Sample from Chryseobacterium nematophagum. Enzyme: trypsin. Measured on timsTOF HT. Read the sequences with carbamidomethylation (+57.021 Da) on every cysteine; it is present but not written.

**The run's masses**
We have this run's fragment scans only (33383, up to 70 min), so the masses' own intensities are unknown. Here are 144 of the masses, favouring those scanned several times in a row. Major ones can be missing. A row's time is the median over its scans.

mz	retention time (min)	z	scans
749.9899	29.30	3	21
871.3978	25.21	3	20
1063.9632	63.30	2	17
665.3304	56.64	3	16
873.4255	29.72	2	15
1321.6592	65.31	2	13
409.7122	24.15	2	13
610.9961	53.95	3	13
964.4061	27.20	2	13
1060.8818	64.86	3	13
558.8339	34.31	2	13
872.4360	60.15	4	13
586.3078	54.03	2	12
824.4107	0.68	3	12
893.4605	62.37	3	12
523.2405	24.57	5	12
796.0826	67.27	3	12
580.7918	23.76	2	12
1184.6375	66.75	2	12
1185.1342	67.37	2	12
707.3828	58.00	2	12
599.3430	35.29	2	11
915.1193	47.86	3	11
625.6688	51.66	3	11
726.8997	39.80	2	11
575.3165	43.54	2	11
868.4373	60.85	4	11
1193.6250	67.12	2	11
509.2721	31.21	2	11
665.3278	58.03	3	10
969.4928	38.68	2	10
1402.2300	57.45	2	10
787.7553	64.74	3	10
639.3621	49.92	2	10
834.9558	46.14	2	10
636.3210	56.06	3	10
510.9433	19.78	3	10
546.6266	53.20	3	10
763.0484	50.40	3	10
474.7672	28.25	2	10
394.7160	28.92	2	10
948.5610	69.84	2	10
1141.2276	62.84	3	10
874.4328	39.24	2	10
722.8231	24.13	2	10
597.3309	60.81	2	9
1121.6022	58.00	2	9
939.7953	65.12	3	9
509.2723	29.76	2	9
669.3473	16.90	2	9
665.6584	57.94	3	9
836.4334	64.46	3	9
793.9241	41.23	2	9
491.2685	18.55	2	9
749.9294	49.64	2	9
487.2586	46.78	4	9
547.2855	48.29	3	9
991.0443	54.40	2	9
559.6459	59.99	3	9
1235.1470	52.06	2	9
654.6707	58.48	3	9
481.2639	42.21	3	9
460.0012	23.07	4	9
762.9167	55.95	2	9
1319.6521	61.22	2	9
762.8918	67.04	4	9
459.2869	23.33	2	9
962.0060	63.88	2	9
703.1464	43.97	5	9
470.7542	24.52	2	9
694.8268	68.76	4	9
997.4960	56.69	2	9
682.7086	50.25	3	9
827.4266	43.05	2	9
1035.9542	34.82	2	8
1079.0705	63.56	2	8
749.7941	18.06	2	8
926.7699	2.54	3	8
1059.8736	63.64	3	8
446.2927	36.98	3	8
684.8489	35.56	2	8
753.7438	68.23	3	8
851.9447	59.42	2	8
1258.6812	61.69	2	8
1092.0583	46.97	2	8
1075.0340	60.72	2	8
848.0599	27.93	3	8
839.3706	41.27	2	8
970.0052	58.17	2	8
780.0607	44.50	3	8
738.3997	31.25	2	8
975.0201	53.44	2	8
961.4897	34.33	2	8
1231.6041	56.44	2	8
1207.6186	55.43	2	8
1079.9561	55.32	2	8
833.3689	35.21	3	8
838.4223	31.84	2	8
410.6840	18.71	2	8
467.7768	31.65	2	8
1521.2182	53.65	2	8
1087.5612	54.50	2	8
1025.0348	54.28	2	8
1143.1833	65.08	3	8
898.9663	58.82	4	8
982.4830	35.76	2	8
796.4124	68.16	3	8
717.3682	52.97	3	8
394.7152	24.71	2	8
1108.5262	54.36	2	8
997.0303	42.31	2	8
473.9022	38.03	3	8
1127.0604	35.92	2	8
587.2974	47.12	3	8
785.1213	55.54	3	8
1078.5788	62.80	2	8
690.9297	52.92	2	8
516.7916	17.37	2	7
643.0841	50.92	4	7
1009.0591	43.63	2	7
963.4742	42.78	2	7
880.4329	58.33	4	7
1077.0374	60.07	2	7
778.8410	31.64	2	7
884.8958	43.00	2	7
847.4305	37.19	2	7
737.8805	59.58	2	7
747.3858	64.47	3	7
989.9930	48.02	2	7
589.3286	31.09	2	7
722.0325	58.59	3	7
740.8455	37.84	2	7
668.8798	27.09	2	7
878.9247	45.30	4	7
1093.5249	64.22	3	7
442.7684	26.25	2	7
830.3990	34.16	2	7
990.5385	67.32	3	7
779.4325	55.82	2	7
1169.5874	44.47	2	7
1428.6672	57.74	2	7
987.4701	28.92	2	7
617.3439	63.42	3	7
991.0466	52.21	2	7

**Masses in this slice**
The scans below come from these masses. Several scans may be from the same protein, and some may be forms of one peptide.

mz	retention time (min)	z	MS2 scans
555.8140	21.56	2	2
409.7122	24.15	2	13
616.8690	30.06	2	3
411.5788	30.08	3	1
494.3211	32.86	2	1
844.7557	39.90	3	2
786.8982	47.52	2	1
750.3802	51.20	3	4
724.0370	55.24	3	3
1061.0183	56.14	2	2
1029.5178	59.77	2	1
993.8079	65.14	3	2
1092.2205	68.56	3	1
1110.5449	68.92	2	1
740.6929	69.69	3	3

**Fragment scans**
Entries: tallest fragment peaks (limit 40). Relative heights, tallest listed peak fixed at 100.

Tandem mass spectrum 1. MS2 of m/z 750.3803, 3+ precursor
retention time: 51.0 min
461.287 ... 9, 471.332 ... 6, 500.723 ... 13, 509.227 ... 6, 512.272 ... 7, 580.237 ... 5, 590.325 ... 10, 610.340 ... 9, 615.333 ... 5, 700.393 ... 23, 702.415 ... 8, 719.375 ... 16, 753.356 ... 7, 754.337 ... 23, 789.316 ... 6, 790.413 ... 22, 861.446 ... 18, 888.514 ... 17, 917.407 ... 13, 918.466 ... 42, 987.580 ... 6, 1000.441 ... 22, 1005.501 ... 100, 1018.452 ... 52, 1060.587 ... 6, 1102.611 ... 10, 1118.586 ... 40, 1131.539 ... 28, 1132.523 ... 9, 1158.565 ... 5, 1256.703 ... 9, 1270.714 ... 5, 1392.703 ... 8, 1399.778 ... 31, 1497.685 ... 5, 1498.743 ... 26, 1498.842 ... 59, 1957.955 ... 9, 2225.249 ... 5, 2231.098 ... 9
Labelled peaks:
m/z 461.287: y3
m/z 590.325: y4
m/z 719.375: y5
m/z 790.413: y6
m/z 861.446: y7
m/z 918.466: y8
m/z 1005.501: y9
m/z 1118.586: y10
m/z 1957.955: y17
m/z 754.337: b6
m/z 917.407: b7
m/z 1018.452: b8
m/z 1131.539: b9
m/z 1000.441: b8-H2O
m/z 500.723: b8-H2O++
Proposed peptide: KYGEEFYTILSGAAEEWKK
Probability correct: 0.99
Protein: DUF3109 family protein (D1631_06495, A0A3M7TDM1)

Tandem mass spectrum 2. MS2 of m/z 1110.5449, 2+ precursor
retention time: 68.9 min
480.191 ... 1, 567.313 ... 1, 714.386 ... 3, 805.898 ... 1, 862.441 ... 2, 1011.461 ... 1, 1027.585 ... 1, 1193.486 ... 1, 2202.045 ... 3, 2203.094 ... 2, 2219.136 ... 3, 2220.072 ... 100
Labelled peaks:
m/z 567.313: y5
m/z 714.386: y6
m/z 1027.585: y9
m/z 805.898: y14++
m/z 862.441: y15++
m/z 1193.486: b10
m/z 2220.072: prec
Proposed peptide: DFSFIAEDHMSLIFGYLSK
Probability correct: 0.90
Protein: Aspartokinase (D1632_07525, A0A3M7LBW8)

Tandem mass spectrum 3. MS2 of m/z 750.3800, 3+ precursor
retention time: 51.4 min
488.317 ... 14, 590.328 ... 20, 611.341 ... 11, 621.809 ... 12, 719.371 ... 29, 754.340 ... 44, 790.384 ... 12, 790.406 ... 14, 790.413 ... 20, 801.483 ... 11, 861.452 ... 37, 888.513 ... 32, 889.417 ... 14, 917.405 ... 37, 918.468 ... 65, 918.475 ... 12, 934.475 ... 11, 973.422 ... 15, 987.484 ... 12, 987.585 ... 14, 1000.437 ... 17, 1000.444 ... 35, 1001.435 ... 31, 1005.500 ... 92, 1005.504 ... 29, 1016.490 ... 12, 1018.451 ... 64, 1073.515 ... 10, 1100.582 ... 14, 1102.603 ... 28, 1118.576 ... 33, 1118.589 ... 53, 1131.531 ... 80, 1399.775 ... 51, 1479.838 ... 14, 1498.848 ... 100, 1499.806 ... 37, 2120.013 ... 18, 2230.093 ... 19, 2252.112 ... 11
Same precursor as scan 1 and at about the same time. Shared peaks include that scan's b9, y4, y5, y6, y7, y8, y9 and y10.
Labelled peaks:
m/z 590.328: y4
m/z 719.371: y5
m/z 790.406: y6
m/z 861.452: y7
m/z 918.468: y8
m/z 1005.500: y9
m/z 1118.589: y10
m/z 754.340: b6
m/z 917.405: b7
m/z 1018.451: b8
m/z 1131.531: b9
m/z 987.484: y9-H2O
m/z 1100.582: y10-H2O
m/z 1000.444: b8-H2O
m/z 1001.435: b8-NH3
Proposed peptide: KYGEEFYTILSGAAEEWKK
Probability correct: 0.99
Protein: DUF3109 family protein (D1631_06495, A0A3M7TDM1)

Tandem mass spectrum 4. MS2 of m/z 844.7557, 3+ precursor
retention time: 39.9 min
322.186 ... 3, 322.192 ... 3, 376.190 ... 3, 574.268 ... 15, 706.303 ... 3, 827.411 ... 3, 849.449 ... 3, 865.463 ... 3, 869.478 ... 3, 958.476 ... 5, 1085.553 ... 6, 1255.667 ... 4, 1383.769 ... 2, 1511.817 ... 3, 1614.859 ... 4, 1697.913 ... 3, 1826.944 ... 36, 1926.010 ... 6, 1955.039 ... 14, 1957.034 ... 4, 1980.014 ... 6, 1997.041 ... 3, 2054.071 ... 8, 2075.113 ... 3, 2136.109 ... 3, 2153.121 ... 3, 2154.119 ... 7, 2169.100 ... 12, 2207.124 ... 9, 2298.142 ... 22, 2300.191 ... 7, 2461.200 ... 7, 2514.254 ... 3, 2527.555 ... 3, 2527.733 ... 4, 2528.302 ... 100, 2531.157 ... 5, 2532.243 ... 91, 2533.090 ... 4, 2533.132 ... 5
Labelled peaks:
m/z 1255.667: y10
m/z 1383.769: y11
m/z 1511.817: y12
m/z 1697.913: y13
m/z 849.449: y13++
m/z 1826.944: y14
m/z 1926.010: y15
m/z 1997.041: y16
m/z 2054.071: y17
m/z 2169.100: y18
m/z 2298.142: y19
m/z 2461.200: y20
m/z 706.303: b7
m/z 1980.014: y16-NH3
m/z 2532.243: prec
Proposed peptide: AYEDGAVEWQKPISCHLYPIR
Probability correct: 0.99
Protein: DUF3109 family protein (D1631_06495, A0A3M7TDM1)

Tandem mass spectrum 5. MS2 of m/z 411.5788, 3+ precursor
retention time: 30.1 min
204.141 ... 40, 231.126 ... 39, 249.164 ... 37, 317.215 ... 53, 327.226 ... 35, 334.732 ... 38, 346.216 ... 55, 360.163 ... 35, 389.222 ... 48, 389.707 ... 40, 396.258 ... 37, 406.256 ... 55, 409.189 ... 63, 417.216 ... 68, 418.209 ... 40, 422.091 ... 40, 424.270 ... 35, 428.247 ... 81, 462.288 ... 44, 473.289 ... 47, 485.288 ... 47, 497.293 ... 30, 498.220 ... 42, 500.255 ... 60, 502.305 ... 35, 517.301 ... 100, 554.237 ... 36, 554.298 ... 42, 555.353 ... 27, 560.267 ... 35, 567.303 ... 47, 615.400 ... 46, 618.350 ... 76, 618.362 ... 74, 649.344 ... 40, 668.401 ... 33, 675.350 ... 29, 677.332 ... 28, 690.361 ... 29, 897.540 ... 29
Labelled peaks:
m/z 317.215: y3
m/z 517.301: y5
m/z 618.350: y6
m/z 502.305: b4
m/z 428.247: y4-H2O
Proposed peptide: IKPYLTAEGIK
Probability correct: 0.90
Protein: DUF3109 family protein (D1631_06495, A0A3M7TDM1)

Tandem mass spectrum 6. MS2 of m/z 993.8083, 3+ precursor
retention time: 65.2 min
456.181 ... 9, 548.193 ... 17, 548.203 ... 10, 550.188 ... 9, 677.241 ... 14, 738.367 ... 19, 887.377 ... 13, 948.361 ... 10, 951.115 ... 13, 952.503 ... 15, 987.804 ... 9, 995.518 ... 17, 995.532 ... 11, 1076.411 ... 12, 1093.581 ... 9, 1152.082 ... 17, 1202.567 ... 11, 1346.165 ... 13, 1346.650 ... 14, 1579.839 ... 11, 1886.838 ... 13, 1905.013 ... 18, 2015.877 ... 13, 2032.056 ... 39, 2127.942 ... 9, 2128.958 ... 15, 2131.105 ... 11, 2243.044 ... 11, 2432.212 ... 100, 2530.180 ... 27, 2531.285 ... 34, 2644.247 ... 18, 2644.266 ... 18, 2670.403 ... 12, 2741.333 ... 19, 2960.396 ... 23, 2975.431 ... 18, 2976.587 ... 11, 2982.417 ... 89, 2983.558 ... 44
Labelled peaks:
m/z 738.367: y6
m/z 1093.581: y9
m/z 952.503: y16++
m/z 2032.056: y18
m/z 2131.105: y19
m/z 1152.082: y21++
m/z 2432.212: y22
m/z 2531.285: y23
m/z 1346.165: y24++
m/z 951.115: y25+++
m/z 548.193: b5
m/z 677.241: b6
m/z 948.361: b9
m/z 1076.411: b11
m/z 887.377: b17++
m/z 1886.838: b18
m/z 2015.877: b19
m/z 2128.958: b20
m/z 987.804: prec-H2O+++
Proposed peptide: GACCVEGDVGAPLDKDELEILDTIFDK
Probability correct: 0.90
Protein: DUF3109 family protein (D1631_06495, A0A3M7TDM1)

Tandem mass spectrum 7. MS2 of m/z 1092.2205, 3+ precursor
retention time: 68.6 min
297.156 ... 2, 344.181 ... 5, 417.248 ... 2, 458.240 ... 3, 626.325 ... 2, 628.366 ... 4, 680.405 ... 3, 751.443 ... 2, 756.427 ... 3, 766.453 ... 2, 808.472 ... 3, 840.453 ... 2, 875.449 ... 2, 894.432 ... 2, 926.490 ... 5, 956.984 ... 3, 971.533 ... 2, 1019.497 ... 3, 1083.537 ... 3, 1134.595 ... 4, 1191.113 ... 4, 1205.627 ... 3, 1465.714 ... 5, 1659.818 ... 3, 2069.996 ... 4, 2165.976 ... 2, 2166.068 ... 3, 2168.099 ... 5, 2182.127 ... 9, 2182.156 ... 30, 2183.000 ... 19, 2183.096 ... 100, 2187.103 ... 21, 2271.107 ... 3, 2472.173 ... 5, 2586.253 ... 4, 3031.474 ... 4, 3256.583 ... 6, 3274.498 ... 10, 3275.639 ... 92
Labelled peaks:
m/z 680.405: y6
m/z 751.443: y7
m/z 808.472: y8
m/z 971.533: y9
m/z 1134.595: y10
m/z 1205.627: y11
m/z 1465.714: y13
m/z 2271.107: y20
m/z 2472.173: y22
m/z 2069.996: b18
m/z 3031.474: b27
Proposed peptide: FKDVSLLSNISYEEAIEMAYYGASVIHPK
Probability correct: 0.90
Protein: Aspartokinase (D1632_07525, A0A3M7LBW8)

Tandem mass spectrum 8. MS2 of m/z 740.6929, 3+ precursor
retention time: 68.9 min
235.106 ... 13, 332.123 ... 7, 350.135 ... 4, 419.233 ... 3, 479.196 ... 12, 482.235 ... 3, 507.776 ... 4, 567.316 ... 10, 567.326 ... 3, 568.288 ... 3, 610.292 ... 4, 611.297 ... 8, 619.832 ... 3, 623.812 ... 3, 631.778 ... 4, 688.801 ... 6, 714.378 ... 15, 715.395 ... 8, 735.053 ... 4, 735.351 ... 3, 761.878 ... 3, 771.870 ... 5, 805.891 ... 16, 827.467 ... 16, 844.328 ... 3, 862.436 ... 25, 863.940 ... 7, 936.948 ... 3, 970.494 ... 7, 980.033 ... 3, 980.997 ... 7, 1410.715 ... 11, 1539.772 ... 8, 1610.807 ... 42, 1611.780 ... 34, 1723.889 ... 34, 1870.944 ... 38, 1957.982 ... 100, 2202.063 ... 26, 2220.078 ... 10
Same neutral mass as scan 2, in a different charge state and at about the same time. The peaks in common include scan 2's y5, y6, y14++ and y15++.
Labelled peaks:
m/z 567.316: y5
m/z 714.378: y6
m/z 827.467: y7
m/z 1410.715: y12
m/z 1539.772: y13
m/z 1610.807: y14
m/z 805.891: y14++
m/z 1723.889: y15
m/z 862.436: y15++
m/z 1870.944: y16
m/z 1957.982: y17
m/z 350.135: b3
m/z 610.292: b5
m/z 761.878: y13-NH3++
m/z 970.494: y17-H2O++
m/z 332.123: b3-H2O
m/z 479.196: b4-H2O
m/z 235.106: a2
m/z 2220.078: prec
m/z 419.233: int. SFIA
Proposed peptide: DFSFIAEDHMSLIFGYLSK
Probability correct: 0.99
Protein: Aspartokinase (D1632_07525, A0A3M7LBW8)

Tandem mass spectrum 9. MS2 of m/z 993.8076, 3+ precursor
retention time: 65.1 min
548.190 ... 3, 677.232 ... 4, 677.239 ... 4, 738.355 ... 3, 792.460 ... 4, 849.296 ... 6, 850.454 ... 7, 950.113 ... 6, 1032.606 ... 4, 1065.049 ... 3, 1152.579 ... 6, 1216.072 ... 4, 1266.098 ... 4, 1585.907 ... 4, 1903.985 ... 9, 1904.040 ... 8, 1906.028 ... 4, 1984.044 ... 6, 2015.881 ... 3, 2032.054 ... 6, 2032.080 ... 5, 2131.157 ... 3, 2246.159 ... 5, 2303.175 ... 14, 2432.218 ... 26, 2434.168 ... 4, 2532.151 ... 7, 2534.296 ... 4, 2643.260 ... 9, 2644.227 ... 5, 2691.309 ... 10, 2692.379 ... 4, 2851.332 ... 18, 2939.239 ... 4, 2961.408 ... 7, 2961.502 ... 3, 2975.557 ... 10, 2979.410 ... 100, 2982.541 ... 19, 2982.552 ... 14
The same precursor as scan 6 and at about the same time. Shared peaks include that scan's b5, b6, b19, y6, y18 and y22.
Labelled peaks:
m/z 738.355: y6
m/z 1903.985: y16
m/z 2032.054: y18
m/z 2131.157: y19
m/z 2246.159: y20
m/z 2303.175: y21
m/z 2432.218: y22
m/z 2691.309: y24
m/z 2851.332: y25
m/z 548.190: b5
m/z 677.239: b6
m/z 849.296: b8
m/z 2015.881: b19
m/z 2979.410: prec
Proposed peptide: GACCVEGDVGAPLDKDELEILDTIFDK
Probability correct: 0.90
Protein: DUF3109 family protein (D1631_06495, A0A3M7TDM1)

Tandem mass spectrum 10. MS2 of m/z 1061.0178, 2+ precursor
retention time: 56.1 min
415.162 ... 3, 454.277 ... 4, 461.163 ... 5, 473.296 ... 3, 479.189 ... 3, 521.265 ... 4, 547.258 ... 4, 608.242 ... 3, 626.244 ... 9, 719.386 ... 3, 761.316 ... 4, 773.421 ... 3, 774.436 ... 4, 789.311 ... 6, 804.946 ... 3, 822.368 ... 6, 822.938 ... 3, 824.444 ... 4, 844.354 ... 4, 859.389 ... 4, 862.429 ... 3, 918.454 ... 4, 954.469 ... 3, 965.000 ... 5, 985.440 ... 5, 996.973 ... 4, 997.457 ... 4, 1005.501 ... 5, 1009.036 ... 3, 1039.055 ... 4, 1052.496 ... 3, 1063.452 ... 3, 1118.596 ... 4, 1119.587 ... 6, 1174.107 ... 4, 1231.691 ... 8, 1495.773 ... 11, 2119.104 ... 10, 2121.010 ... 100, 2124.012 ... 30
Against scan 3, the neutral mass is about 128.10 Da lighter. The peaks in common include scan 3's y5, y8, y9 and y10. Shifted by that mass: that scan's b6 to 626.244 (b5 here), b7 to 789.311 (b6 here).
Labelled peaks:
m/z 719.386: y5
m/z 918.454: y8
m/z 1005.501: y9
m/z 1118.596: y10
m/z 1231.691: y11
m/z 1495.773: y13
m/z 626.244: b5
m/z 789.311: b6
m/z 461.163: b4-H2O
m/z 608.242: b5-H2O
m/z 985.440: b8-H2O
m/z 761.316: a6
m/z 1052.496: prec-NH3++
m/z 2121.010: prec
Proposed peptide: YGEEFYTILSGAAEEWKK
Probability correct: 0.90
Protein: DUF3109 family protein (D1631_06495, A0A3M7TDM1)

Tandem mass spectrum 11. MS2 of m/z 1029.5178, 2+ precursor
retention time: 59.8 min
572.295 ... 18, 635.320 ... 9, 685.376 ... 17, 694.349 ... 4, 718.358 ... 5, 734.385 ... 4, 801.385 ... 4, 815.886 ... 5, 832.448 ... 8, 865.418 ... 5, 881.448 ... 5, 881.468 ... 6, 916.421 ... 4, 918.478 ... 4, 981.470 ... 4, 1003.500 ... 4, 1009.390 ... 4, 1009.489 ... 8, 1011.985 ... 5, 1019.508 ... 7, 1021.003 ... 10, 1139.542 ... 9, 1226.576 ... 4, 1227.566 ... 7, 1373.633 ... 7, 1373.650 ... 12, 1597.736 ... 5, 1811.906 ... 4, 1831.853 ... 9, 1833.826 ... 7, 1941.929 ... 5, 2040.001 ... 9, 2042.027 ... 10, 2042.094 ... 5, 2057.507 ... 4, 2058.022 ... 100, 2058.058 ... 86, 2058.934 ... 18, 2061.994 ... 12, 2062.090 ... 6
Labelled peaks:
m/z 635.320: y5
m/z 734.385: y6
m/z 881.448: y7
m/z 1139.542: y9
m/z 1226.576: y10
m/z 1373.633: y11
m/z 1831.853: y15
m/z 916.421: y15++
m/z 572.295: b5
m/z 685.376: b6
m/z 832.448: b7
m/z 1597.736: y13-H2O
m/z 1021.003: prec-NH3++
m/z 2058.022: prec
Proposed peptide: LISEEIFSEEFVCNLTK
Probability correct: 0.99
Protein: DUF3109 family protein (D1631_06495, A0A3M7TDM1)

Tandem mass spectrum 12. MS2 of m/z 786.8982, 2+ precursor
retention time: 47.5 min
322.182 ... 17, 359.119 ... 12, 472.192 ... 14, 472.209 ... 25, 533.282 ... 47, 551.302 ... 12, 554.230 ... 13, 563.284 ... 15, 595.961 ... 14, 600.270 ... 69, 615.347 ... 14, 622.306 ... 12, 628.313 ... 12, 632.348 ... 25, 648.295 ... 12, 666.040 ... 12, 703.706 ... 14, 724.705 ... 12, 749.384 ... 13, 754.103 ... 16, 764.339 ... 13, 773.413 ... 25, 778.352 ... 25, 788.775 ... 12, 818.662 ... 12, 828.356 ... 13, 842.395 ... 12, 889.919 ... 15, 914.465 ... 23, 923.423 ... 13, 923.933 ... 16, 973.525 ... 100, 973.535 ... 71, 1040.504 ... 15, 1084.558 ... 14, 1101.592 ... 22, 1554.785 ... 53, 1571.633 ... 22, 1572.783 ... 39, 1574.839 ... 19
Labelled peaks:
m/z 533.282: y5
m/z 632.348: y6
m/z 973.525: y9
m/z 1101.592: y10
m/z 551.302: y10++
m/z 359.119: b3
m/z 472.209: b4
m/z 600.270: b5
m/z 828.356: b7
m/z 1040.504: b9
m/z 1084.558: y10-NH3
m/z 923.423: b8-H2O
m/z 1572.783: prec
Proposed peptide: QDDIQPMIVPGFGR
Probability correct: 0.90
Protein: DUF3575 domain-containing protein (D1632_17450, A0A3M7L662)

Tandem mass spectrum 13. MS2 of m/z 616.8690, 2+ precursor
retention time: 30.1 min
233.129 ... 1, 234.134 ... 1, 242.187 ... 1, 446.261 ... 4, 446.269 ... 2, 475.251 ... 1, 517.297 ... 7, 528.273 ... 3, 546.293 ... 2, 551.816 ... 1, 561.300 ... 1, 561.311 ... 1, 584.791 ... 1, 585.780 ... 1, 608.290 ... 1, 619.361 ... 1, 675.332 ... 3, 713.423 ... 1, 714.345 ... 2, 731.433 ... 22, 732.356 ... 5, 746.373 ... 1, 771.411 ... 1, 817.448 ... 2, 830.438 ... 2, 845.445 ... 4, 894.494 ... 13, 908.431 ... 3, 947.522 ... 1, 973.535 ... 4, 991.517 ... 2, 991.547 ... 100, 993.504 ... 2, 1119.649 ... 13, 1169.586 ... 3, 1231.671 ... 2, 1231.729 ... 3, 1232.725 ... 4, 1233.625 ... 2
Labelled peaks:
m/z 446.261: y4
m/z 517.297: y5
m/z 731.433: y7
m/z 894.494: y8
m/z 991.547: y9
m/z 1119.649: y10
m/z 242.187: b2
m/z 973.535: b9
m/z 713.423: y7-H2O
m/z 551.816: y10-NH3++
m/z 1232.725: prec
m/z 546.293: int. PYLTA
m/z 675.332: int. PYLTAE
Proposed peptide: IKPYLTAEGIK
Probability correct: 0.99
Protein: DUF3109 family protein (D1631_06495, A0A3M7TDM1)

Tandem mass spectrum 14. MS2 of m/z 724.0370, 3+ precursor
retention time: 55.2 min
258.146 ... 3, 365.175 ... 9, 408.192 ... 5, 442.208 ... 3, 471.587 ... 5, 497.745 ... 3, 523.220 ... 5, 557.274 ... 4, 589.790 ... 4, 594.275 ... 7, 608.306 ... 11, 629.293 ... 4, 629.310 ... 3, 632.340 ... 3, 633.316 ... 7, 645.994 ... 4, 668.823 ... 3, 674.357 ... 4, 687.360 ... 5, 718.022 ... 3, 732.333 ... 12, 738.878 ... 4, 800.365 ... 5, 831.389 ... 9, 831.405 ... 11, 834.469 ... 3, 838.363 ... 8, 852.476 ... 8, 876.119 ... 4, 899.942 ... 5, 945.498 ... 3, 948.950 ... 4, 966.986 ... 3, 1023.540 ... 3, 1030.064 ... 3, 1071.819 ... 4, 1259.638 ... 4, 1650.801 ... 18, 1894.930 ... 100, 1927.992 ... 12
Labelled peaks:
m/z 732.333: y6
m/z 831.405: y7
m/z 1259.638: y11
m/z 1650.801: y14
m/z 1894.930: y16
m/z 557.274: b9++
m/z 718.022: prec-H2O+++
m/z 408.192: int. PFY
m/z 523.220: int. PFYD
Proposed peptide: FKPFYDLSDLIVHETSMK
Probability correct: 0.90
Protein: Methyltransferase domain-containing protein (D1632_08320, A0A3M7LC24)

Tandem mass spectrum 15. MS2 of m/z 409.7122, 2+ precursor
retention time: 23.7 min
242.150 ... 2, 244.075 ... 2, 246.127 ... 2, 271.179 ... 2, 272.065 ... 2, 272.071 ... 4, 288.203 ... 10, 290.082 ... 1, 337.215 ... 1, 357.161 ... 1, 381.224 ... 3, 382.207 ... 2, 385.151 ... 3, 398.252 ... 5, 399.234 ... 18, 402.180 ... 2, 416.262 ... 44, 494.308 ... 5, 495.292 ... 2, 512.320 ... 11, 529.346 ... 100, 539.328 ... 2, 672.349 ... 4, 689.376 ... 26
Labelled peaks: no assignments
Proposed peptide: no confident match

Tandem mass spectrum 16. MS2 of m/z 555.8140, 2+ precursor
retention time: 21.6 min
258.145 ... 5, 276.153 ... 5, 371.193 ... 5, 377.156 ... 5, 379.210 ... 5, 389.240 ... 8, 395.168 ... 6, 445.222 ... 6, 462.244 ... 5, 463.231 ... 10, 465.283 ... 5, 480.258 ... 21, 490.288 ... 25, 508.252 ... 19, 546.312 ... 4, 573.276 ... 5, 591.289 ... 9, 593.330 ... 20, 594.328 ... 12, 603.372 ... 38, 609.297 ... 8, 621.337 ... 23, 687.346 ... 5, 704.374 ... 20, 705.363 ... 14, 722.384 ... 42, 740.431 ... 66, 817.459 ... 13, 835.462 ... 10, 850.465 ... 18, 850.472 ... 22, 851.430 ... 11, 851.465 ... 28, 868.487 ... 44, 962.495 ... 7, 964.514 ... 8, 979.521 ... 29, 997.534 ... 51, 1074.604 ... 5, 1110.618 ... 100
Labelled peaks: no assignments
Proposed peptide: not identified

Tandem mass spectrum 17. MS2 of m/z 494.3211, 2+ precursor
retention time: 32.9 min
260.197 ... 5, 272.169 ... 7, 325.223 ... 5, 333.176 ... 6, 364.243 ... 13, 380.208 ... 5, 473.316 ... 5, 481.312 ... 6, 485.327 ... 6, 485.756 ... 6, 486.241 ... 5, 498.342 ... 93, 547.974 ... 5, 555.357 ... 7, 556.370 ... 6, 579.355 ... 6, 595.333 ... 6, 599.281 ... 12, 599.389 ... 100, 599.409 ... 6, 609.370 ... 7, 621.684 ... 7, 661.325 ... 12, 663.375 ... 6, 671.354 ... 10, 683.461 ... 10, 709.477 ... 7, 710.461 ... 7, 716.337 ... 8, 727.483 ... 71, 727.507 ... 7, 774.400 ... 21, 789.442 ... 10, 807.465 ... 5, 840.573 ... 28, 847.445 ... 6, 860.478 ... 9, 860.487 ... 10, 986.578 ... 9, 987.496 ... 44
Labelled peaks:
m/z 498.342: y4
m/z 599.389: y5
m/z 727.483: y6
m/z 364.243: y6++
m/z 840.573: y7
m/z 481.312: y4-NH3
m/z 709.477: y6-H2O
m/z 710.461: y6-NH3
Proposed peptide: FLKTPLIR
Probability correct: 0.99
Protein: DUF3109 family protein (D1631_06495, A0A3M7TDM1)

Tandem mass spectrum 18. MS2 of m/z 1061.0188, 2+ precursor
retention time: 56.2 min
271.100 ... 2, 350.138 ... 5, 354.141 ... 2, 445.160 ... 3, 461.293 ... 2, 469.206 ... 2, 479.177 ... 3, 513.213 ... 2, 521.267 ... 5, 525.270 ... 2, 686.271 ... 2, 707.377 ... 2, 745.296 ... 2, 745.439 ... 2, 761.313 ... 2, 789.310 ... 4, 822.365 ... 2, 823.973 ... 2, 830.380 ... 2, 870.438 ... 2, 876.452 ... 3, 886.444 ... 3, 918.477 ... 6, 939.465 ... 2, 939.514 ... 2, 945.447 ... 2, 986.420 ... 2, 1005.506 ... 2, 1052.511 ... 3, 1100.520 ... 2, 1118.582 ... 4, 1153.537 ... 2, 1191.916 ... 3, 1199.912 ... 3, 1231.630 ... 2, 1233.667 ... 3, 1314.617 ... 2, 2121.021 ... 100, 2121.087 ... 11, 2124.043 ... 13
Same precursor as scan 10 and at about the same time. Shared peaks include that scan's b6, y9 and y10.
Labelled peaks:
m/z 461.293: y3
m/z 918.477: y8
m/z 1005.506: y9
m/z 1118.582: y10
m/z 886.444: y15++
m/z 350.138: b3
m/z 479.177: b4
m/z 789.310: b6
m/z 761.313: a6
m/z 1052.511: prec-NH3++
m/z 2121.021: prec
Proposed peptide: YGEEFYTILSGAAEEWKK
Probability correct: 0.90
Protein: DUF3109 family protein (D1631_06495, A0A3M7TDM1)

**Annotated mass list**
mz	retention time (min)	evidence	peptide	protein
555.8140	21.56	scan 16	no label	-
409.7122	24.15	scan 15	no label	-
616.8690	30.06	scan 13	IKPYLTAEGIK	DUF3109 family protein (A0A3M7TDM1)
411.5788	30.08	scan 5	IKPYLTAEGIK	DUF3109 family protein (A0A3M7TDM1)
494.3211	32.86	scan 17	FLKTPLIR	DUF3109 family protein (A0A3M7TDM1)
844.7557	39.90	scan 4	AYEDGAVEWQKPISCHLYPIR	DUF3109 family protein (A0A3M7TDM1)
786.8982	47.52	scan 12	QDDIQPMIVPGFGR	DUF3575 domain-containing protein (A0A3M7L662)
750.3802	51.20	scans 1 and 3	KYGEEFYTILSGAAEEWKK	DUF3109 family protein (A0A3M7TDM1)
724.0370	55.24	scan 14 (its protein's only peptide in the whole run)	FKPFYDLSDLIVHETSMK	Methyltransferase domain-containing protein (A0A3M7LC24) (rests on one peptide)
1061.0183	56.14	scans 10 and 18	YGEEFYTILSGAAEEWKK	DUF3109 family protein (A0A3M7TDM1)
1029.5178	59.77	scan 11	LISEEIFSEEFVCNLTK	DUF3109 family protein (A0A3M7TDM1)
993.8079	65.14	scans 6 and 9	GACCVEGDVGAPLDKDELEILDTIFDK	DUF3109 family protein (A0A3M7TDM1)
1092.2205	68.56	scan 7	FKDVSLLSNISYEEAIEMAYYGASVIHPK	Aspartokinase (A0A3M7LBW8)
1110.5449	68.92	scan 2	DFSFIAEDHMSLIFGYLSK	Aspartokinase (A0A3M7LBW8)
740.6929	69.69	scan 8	DFSFIAEDHMSLIFGYLSK	Aspartokinase (A0A3M7LBW8)

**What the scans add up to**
- Scans 1, 3, 4, 5, 6, 9, 10, 11, 13, 17 and 18: 7 peptides of DUF3109 family protein (D1631_06495, A0A3M7TDM1). These scans cover residues 8-24, 27-64, 109-129 and 164-190 of its 194 residues.
- Scans 2, 7 and 8: 2 peptides of Aspartokinase (D1632_07525, A0A3M7LBW8). These scans cover residues 230-258 and 312-330 of its 412 residues.